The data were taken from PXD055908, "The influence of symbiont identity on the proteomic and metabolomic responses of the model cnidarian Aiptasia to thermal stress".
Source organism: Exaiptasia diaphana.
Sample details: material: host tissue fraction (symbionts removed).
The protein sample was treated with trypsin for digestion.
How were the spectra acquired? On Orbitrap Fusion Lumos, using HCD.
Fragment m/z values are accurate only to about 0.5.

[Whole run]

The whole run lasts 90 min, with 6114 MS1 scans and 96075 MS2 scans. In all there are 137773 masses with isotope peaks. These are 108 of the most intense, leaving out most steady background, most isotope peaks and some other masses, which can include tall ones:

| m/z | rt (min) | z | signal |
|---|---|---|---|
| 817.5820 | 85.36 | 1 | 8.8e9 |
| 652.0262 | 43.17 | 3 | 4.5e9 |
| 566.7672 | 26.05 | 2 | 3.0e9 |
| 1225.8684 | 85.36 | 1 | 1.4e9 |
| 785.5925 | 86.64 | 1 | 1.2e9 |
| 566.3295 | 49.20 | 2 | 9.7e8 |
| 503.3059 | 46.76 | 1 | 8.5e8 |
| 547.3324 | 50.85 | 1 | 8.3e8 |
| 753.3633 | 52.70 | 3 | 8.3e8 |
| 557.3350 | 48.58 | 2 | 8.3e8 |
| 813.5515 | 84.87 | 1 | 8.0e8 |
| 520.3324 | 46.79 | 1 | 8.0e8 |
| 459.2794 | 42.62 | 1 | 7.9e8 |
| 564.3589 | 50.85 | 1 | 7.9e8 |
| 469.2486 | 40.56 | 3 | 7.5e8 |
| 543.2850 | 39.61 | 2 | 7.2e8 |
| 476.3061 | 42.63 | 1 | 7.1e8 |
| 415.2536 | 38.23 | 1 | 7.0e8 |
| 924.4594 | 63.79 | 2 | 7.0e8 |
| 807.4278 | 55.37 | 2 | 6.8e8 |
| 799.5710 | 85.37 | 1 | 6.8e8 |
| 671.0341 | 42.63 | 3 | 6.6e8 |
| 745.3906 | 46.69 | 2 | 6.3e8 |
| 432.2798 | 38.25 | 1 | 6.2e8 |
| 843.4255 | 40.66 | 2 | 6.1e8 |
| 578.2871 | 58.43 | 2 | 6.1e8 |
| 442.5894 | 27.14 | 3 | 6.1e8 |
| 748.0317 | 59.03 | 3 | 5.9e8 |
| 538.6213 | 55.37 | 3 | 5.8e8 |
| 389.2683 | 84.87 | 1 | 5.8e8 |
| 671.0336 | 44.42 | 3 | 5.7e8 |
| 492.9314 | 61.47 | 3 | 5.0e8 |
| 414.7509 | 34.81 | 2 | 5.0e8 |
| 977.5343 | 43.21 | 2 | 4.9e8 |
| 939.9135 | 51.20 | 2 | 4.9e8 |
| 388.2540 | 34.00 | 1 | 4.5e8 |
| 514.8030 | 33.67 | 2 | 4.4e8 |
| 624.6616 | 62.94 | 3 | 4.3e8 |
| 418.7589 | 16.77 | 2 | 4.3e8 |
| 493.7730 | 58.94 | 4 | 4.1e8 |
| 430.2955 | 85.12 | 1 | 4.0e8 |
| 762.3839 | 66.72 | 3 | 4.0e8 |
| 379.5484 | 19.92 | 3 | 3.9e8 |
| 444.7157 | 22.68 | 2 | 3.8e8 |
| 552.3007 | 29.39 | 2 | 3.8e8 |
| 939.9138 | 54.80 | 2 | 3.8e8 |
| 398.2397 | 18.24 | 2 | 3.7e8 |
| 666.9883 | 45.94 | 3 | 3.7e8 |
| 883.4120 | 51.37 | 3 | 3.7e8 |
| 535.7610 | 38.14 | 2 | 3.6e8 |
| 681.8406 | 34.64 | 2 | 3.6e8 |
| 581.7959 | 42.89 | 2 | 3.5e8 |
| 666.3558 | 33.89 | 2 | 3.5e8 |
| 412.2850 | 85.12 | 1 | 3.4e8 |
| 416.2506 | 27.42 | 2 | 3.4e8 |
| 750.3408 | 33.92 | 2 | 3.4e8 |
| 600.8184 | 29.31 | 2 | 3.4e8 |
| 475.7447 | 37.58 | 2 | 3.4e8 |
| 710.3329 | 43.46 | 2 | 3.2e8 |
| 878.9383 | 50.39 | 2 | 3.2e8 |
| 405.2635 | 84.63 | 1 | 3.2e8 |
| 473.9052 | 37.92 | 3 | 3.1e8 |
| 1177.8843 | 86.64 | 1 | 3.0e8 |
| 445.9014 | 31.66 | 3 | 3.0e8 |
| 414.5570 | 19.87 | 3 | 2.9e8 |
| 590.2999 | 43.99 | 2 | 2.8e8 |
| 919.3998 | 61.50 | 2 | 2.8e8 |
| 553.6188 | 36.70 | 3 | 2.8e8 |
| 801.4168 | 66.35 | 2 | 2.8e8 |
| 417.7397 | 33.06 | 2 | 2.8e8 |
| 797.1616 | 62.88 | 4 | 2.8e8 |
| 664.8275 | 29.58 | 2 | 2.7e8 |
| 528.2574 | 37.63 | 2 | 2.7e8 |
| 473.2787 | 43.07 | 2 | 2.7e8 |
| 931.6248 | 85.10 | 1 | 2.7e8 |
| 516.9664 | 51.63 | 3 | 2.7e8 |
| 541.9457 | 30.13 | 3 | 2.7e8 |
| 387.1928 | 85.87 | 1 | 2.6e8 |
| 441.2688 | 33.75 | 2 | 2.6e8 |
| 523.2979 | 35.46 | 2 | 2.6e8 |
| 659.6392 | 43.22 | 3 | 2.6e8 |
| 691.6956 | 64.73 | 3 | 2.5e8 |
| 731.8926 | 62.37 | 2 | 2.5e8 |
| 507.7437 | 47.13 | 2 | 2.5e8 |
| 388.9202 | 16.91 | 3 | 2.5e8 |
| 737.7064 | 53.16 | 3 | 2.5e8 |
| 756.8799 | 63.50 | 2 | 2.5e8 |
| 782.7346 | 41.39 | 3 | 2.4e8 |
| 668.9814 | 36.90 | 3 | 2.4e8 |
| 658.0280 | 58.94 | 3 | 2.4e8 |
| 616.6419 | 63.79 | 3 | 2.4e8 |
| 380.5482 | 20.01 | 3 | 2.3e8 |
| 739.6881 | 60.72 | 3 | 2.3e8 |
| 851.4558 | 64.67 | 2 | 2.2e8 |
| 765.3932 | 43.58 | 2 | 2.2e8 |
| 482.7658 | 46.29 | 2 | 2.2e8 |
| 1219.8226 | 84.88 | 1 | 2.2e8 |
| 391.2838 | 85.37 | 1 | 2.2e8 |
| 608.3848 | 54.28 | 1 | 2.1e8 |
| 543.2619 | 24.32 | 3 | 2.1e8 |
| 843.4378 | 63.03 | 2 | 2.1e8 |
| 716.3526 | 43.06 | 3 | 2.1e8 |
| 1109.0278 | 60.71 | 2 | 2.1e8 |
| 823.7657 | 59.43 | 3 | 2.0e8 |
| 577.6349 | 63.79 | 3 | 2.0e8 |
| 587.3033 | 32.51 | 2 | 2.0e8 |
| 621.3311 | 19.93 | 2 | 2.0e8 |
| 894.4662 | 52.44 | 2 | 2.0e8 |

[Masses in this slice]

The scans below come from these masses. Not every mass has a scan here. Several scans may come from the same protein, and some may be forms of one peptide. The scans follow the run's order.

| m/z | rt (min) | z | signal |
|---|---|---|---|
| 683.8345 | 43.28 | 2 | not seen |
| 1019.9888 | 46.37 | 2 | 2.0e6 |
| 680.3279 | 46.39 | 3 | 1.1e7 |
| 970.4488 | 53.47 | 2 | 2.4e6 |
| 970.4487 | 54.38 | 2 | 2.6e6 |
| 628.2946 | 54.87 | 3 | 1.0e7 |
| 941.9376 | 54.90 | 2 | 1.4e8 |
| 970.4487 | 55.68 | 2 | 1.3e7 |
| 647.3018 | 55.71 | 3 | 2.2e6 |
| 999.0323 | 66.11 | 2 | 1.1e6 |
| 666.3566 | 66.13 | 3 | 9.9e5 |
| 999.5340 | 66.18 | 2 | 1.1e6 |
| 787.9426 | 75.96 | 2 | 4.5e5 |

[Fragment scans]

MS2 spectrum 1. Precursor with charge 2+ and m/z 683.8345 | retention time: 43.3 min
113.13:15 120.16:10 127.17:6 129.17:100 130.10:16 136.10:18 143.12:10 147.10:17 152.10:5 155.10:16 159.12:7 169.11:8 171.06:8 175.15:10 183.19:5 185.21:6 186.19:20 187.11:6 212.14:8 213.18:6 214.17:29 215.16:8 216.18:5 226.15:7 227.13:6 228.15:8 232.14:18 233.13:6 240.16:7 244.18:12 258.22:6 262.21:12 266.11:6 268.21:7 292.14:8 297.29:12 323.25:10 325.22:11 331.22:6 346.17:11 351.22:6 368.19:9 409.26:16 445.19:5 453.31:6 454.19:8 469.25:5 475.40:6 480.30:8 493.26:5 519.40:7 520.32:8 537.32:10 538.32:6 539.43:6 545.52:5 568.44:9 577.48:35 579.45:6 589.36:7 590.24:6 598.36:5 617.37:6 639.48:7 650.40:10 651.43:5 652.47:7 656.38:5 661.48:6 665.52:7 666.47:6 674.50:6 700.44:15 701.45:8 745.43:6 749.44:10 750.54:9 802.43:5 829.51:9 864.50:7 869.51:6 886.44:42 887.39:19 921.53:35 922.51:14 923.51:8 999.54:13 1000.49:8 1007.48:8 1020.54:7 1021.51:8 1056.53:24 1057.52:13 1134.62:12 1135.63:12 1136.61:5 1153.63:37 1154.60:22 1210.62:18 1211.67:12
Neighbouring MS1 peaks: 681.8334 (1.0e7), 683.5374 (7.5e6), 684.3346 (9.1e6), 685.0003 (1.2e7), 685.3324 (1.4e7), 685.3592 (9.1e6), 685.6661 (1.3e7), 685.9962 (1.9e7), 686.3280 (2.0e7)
Possible identities:
* (cam)-VGPGLGEYQFDK: probable, 85%
* anything else: outside chance, 15%
Source protein: Ferritin (A0A913XC47)
Fragment matches:
120.16  immonium F
129.17  a1
136.10  immonium Y
147.10  y1
186.19  a2
214.17  b2
244.18  y2-H2O
262.21  y2
368.19  b4
409.26  y3
453.31  a5
519.40  y4-H2O
520.32  b6-H2O or y4-NH3
537.32  y4
538.32  b6
577.48  y10 2+
700.44  y5
701.45  y5 iso1
802.43  a8
829.51  y6
869.51  y7-NH3
886.44  y7
887.39  y7 iso1
999.54  y8
1000.49  y8 iso1
1056.53  y9
1057.52  y9 iso1
1153.63  y10
1154.60  y10 iso1
1210.62  y11
1211.67  y11 iso1

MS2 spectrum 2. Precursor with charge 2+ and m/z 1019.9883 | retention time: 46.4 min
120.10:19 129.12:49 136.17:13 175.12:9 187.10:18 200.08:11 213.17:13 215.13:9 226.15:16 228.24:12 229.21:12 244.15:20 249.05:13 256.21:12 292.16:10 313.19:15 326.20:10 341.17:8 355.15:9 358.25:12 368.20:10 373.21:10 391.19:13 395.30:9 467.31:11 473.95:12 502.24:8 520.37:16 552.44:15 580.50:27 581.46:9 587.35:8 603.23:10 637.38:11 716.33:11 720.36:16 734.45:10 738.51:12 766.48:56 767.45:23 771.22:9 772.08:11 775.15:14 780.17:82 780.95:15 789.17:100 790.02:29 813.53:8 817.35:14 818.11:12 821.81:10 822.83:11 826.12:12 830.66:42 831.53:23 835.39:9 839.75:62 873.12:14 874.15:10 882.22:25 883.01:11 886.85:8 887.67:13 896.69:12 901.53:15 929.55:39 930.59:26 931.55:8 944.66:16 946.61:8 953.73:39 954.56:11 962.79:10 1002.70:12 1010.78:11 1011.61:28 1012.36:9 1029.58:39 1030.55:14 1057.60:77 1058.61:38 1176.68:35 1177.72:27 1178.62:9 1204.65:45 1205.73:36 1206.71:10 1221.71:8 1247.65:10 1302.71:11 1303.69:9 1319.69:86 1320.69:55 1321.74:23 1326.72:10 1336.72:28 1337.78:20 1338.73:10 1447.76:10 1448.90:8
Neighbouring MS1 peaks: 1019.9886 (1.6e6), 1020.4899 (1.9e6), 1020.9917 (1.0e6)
Possible identities:
* RVGPGLGEYQFDKETLDD: secure, 99%
Source protein: Ferritin (A0A913XC47)
Fragment matches:
120.10  immonium F
129.12  a1
136.17  immonium Y
228.24  a2
249.05  y2
256.21  b2
313.19  b3
467.31  b5
552.44  a6
580.50  b6
581.46  b6 iso1
637.38  b7
720.36  y6
738.51  a8
766.48  b8
767.45  b8 iso1
789.17  b14 2+
835.39  y7
839.75  b15 2+
929.55  b9
930.59  b9 iso1
953.73  b17 2+
1057.60  b10
1058.61  b10 iso1
1204.65  b11
1205.73  b11 iso1
1302.71  b12-NH3
1303.69  b12-NH3 iso1
1319.69  b12
1320.69  b12 iso1
1447.76  b13
1448.90  b13 iso1

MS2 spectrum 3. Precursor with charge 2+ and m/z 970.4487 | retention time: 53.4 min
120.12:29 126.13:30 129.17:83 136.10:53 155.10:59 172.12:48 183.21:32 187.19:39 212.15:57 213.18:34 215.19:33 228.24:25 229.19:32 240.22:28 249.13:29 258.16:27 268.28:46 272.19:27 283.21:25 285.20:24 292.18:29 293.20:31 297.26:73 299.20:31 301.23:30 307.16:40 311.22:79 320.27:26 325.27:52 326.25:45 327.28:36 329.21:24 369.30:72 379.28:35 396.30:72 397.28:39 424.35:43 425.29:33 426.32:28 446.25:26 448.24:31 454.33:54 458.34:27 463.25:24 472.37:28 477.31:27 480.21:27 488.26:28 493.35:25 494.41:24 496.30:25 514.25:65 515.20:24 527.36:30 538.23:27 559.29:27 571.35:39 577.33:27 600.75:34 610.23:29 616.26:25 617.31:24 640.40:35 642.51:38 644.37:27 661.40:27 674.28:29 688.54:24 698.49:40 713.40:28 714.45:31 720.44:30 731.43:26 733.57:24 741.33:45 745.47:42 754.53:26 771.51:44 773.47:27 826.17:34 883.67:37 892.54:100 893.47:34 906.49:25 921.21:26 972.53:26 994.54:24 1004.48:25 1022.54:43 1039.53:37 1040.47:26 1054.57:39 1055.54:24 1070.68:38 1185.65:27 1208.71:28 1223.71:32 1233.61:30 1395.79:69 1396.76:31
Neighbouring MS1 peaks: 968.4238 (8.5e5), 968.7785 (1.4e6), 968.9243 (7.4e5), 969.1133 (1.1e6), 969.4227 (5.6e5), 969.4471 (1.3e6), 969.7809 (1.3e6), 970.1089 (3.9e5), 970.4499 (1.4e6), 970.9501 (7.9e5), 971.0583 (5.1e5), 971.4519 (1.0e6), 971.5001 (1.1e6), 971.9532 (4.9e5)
Possible identities:
* VGPGLGEYQFD(cam)KETLDD: outside chance, 35%
* anything else: favoured, 65%
Source protein: Ferritin (A0A913XC47), if the peptide is right
Fragment matches:
120.12  immonium F
129.17  a2
136.10  immonium Y
249.13  y2
283.21  a4
293.20  b4-H2O
311.22  b4
424.35  b5
463.25  y4 or b6-H2O
610.23  b7
720.44  y6
773.47  b8
892.54  y7
893.47  y7 iso1
921.21  y16 2+
1039.53  y8
1040.47  y8 iso1

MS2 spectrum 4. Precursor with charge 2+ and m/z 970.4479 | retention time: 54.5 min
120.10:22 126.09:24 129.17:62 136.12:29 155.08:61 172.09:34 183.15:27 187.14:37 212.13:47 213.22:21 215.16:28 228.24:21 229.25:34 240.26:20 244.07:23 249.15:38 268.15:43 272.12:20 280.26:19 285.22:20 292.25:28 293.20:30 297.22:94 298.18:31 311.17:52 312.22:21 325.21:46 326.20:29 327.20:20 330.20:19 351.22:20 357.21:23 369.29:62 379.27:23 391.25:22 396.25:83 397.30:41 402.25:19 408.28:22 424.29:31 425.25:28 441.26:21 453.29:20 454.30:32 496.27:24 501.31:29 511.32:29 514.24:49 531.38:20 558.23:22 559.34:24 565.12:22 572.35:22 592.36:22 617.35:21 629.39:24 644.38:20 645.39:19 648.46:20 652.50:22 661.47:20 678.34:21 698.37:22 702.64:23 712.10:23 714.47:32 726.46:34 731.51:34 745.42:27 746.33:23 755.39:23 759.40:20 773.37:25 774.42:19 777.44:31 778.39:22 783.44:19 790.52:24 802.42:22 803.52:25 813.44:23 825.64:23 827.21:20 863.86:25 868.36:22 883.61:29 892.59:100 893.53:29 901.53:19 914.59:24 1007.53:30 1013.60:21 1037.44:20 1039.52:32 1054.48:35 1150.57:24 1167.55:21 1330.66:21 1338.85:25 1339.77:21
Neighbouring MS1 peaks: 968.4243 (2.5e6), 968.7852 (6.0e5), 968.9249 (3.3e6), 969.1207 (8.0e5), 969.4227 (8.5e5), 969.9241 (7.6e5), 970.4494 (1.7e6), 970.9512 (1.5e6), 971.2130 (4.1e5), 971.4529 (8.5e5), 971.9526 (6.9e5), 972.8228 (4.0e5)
Possible identities:
* VGPGLGEYQFDKE(cam)TLDD: favoured, 65%
* VGPGLGEYQFDK(cam)ETLDD: outside chance, 5%
* anything else: outside chance, 30%
Source protein: Ferritin (A0A913XC47), if the peptide is right
Fragment matches under the best match:
120.10  immonium F
129.17  a2
136.12  immonium Y
249.15  y2
293.20  b4-H2O
311.17  b4
424.29  b5
453.29  a6
592.36  b7-H2O
755.39  b8-H2O
773.37  b8
777.44  y6
892.59  y7 or y15 2+
901.53  b9
1039.52  y8
1150.57  y9-NH3
1167.55  y9
1330.66  y10

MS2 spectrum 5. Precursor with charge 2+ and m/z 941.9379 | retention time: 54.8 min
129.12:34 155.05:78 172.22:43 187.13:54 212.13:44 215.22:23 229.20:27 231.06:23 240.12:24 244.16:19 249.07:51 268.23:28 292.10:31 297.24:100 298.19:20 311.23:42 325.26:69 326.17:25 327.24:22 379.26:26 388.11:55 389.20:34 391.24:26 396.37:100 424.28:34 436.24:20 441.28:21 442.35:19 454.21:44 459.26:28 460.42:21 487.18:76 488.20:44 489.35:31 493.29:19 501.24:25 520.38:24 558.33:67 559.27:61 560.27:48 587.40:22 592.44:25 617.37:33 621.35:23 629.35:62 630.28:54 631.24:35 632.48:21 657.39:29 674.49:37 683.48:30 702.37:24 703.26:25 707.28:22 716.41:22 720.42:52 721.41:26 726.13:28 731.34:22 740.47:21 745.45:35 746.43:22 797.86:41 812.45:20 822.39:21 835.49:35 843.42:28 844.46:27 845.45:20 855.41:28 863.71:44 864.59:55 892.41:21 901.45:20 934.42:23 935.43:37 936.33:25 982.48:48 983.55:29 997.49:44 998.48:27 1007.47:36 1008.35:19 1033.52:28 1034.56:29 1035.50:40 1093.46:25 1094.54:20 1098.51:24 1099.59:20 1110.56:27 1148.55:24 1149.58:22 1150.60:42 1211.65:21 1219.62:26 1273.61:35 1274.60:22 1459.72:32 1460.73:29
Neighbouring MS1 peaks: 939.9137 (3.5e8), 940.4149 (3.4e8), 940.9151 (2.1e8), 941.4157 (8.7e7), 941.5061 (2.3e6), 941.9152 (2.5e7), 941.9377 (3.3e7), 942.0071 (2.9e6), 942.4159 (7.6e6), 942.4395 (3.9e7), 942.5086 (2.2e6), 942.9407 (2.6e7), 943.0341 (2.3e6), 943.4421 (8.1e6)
Relative to scan 2, this peptide measures about 156.10 Da lighter. The peaks in common include that scan's y2, y6 and y7. Moved by the same mass: that scan's b5 to 311.23 (b4 here), b6 to 424.28 (b5 here), b10 to 901.45 (b9 here).
Possible identities:
* VGPGLGEYQFDKETLDD: probable, 90%
Source protein: Ferritin (A0A913XC47)
Fragment matches:
129.12  a2
231.06  y2-H2O
249.07  y2
311.23  b4
424.28  b5
592.44  b7-H2O or y5
703.26  y6-NH3
720.42  y6
721.41  y6 iso1
835.49  y7
892.41  y16 2+
901.45  b9
982.48  y8
983.55  y8 iso1
1093.46  y9-NH3
1094.54  y9-NH3 iso1
1110.56  y9
1273.61  y10
1459.72  y12
1460.73  y12 iso1

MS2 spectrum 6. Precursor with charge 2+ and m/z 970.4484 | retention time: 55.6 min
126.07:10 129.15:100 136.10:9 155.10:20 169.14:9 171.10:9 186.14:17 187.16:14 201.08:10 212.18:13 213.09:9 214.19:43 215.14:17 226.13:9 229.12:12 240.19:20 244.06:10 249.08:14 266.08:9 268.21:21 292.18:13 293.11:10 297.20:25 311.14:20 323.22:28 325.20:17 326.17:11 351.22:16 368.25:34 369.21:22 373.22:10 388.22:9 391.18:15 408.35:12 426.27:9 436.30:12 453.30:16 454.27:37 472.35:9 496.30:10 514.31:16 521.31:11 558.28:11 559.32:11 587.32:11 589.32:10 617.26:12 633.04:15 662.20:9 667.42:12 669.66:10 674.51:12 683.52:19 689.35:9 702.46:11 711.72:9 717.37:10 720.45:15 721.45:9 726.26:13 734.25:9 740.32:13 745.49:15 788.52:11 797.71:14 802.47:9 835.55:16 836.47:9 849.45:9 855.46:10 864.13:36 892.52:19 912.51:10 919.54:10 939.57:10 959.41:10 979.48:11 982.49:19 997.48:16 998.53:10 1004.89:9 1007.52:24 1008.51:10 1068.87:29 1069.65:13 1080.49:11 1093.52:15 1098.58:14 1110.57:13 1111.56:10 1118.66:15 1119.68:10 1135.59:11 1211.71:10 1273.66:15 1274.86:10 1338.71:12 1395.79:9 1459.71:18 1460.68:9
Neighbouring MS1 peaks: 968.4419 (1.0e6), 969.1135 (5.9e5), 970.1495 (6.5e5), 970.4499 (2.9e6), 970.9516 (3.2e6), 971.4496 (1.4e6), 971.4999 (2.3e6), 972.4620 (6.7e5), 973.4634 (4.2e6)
Relative to scan 5, this peptide measures about 57.02 Da heavier. The peaks in common include that scan's y2, y6, y7, y8, y9, y10, y12 and y16 2+. Moved by the same mass: that scan's b4 to 368.25.
Possible identities:
* (cam)-VGPGLGEYQFDKETLDD: probable, 90%
Source protein: Ferritin (A0A913XC47)
Fragment matches:
129.15  a1
136.10  immonium Y
186.14  a2
214.19  b2
249.08  y2
311.14  b3
368.25  b4
453.30  a5
667.42  b7
720.45  y6
721.45  y6 iso1
835.55  y7
836.47  y7 iso1
864.13  y15 2+
892.52  y16 2+
982.49  y8
1093.52  y9-NH3
1110.57  y9
1111.56  y9 iso1
1273.66  y10
1274.86  y10 iso1
1459.71  y12

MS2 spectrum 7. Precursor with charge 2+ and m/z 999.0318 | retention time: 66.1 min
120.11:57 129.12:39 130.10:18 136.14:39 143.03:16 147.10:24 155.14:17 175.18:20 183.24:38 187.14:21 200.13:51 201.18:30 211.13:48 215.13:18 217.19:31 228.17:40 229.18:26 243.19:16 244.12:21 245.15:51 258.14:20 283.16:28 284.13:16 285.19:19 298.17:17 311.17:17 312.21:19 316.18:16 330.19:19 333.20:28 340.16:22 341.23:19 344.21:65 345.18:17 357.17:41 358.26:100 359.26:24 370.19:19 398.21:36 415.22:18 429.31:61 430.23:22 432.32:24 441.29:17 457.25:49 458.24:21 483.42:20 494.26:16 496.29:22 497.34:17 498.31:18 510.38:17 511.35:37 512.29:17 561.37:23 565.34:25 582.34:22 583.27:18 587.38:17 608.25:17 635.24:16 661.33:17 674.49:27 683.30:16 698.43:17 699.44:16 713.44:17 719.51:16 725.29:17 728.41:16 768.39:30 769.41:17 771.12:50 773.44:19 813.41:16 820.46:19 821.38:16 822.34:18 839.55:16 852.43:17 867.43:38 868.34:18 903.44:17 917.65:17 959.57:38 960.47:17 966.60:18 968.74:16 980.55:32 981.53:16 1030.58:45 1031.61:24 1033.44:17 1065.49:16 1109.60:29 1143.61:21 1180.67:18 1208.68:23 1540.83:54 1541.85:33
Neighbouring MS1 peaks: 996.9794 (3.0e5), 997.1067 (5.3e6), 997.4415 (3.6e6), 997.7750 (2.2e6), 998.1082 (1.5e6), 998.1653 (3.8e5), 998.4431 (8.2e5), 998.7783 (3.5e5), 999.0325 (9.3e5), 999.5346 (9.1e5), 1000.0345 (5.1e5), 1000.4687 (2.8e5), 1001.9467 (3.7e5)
Possible identities:
* LPFVPGNEIAGEVIEVGEK: secure, 99%
Source protein: Enoyl reductase (ER) domain-containing protein (A0A913XAV4)
Fragment matches:
120.11  immonium F
129.12  y1-H2O
147.10  y1
183.24  a2
211.13  b2
258.14  y2-H2O
316.18  y3-NH3
330.19  a3
333.20  y3
340.16  b3-H2O
358.26  b3
359.26  b3 iso1
415.22  y4-NH3
429.31  a4
432.32  y4
457.25  b4
561.37  y5
674.49  y6
725.29  b7
771.12  y15 2+
773.44  y7
820.46  y16 2+
959.57  y9
960.47  y9 iso1
1030.58  y10
1031.61  y10 iso1
1143.61  y11
1540.83  y15
1541.85  y15 iso1

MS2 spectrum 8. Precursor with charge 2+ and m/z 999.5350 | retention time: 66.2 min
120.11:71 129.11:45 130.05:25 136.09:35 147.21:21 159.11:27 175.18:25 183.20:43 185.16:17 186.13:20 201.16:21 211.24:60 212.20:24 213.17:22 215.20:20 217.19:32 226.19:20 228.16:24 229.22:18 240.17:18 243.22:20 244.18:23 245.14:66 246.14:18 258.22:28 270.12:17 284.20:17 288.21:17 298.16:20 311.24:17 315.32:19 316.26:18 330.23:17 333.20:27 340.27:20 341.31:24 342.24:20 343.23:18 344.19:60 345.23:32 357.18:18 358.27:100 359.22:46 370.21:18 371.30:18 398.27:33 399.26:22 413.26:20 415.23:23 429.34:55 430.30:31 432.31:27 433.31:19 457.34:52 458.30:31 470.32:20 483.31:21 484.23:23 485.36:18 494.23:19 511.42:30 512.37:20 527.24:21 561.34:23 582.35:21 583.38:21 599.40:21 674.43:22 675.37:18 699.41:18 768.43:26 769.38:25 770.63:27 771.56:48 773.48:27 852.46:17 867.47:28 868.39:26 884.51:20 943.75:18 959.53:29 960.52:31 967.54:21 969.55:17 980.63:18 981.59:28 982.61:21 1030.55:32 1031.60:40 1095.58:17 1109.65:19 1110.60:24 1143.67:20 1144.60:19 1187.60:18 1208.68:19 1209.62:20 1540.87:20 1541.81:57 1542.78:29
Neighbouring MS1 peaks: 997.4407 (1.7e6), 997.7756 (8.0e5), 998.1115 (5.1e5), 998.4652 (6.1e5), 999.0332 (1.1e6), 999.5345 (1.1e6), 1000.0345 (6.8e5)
Possible identities:
* LPFVPGNEIAGEVIEVGEK as its M+1 isotope: secure, 99%
Source protein: Enoyl reductase (ER) domain-containing protein (A0A913XAV4)
Fragment matches:
120.11  immonium F
129.11  y1-H2O
147.21  y1
183.20  a2
211.24  b2
258.22  y2-H2O
330.23  a3
333.20  y3
340.27  b3-H2O
358.27  b3
415.23  y4-NH3
429.34  a4
432.31  y4
457.34  b4
561.34  y5
583.38  a6
674.43  y6
773.48  y7
884.51  y8-H2O
959.53  y9
967.54  b9
1030.55  y10
1095.58  b11
1143.67  y11
1540.87  y15

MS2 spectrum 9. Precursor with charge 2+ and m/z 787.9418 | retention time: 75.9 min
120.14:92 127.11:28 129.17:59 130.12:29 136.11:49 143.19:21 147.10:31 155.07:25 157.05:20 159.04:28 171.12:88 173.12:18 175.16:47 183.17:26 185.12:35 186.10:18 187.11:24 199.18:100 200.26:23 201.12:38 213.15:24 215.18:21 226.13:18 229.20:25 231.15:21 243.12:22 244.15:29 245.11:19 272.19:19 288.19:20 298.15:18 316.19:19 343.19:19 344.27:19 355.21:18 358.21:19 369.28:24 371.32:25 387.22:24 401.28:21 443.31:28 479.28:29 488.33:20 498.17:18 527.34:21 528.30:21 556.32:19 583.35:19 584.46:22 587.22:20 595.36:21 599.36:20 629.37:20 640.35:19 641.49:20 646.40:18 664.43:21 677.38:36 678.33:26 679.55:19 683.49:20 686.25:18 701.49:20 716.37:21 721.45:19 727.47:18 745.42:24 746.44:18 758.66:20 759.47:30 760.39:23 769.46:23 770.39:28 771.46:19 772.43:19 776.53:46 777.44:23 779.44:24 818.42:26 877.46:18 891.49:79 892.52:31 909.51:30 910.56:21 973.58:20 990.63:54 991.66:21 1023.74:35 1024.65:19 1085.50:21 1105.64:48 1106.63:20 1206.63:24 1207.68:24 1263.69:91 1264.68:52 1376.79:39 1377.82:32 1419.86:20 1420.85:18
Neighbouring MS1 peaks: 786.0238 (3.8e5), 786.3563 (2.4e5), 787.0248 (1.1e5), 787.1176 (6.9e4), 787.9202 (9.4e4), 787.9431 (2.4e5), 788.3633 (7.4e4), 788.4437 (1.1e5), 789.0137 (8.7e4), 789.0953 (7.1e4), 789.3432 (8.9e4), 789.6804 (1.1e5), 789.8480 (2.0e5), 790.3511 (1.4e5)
Possible identities:
* VVLGTDVDVFELLR: secure, 99%
Source protein: PDZ domain-containing protein (A0A913XM44)
Fragment matches:
120.14  immonium F
171.12  a2
175.16  y1
199.18  b2
288.19  y2
369.28  b4
401.28  y3
677.38  y5
759.47  y6-NH3
776.53  y6
777.44  y6 iso1
891.49  y7
892.52  y7 iso1
973.58  y8-NH3
990.63  y8
991.66  y8 iso1
1105.64  y9
1106.63  y9 iso1
1206.63  y10
1263.69  y11
1264.68  y11 iso1
1376.79  y12
1377.82  y12 iso1

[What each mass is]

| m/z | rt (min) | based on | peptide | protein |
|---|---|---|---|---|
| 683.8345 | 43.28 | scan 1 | (cam)-VGPGLGEYQFDK | Ferritin (A0A913XC47) |
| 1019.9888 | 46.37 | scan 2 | RVGPGLGEYQFDKETLDD | Ferritin (A0A913XC47) |
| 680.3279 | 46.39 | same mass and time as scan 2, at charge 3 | RVGPGLGEYQFDKETLDD | Ferritin (A0A913XC47) |
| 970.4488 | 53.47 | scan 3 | VGPGLGEYQFD(cam)KETLDD (only a guess) | Ferritin (A0A913XC47), if the peptide is right |
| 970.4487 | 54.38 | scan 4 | VGPGLGEYQFDKE(cam)TLDD (uncertain) | Ferritin (A0A913XC47), if the peptide is right |
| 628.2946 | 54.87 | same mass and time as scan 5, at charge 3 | VGPGLGEYQFDKETLDD | Ferritin (A0A913XC47) |
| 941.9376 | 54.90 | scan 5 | VGPGLGEYQFDKETLDD | Ferritin (A0A913XC47) |
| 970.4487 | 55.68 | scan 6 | (cam)-VGPGLGEYQFDKETLDD | Ferritin (A0A913XC47) |
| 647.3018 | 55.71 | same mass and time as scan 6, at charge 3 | (cam)-VGPGLGEYQFDKETLDD | Ferritin (A0A913XC47) |
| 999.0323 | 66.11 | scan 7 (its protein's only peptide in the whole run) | LPFVPGNEIAGEVIEVGEK | Enoyl reductase (ER) domain-containing protein (A0A913XAV4) (rests on one peptide) |
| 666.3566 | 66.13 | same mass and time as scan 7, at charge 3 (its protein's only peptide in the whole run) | LPFVPGNEIAGEVIEVGEK | Enoyl reductase (ER) domain-containing protein (A0A913XAV4) (rests on one peptide) |
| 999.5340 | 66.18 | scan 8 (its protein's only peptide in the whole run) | LPFVPGNEIAGEVIEVGEK as its M+1 isotope | Enoyl reductase (ER) domain-containing protein (A0A913XAV4) (rests on one peptide) |
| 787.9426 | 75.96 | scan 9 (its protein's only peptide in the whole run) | VVLGTDVDVFELLR | PDZ domain-containing protein (A0A913XM44) (rests on one peptide) |

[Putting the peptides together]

- Scans 1, 2, 5 and 6: 3 peptides of Ferritin (A0A913XC47). These scans cover residues 153-170 of its 170 residues. Scans 3 and 4 may belong here too.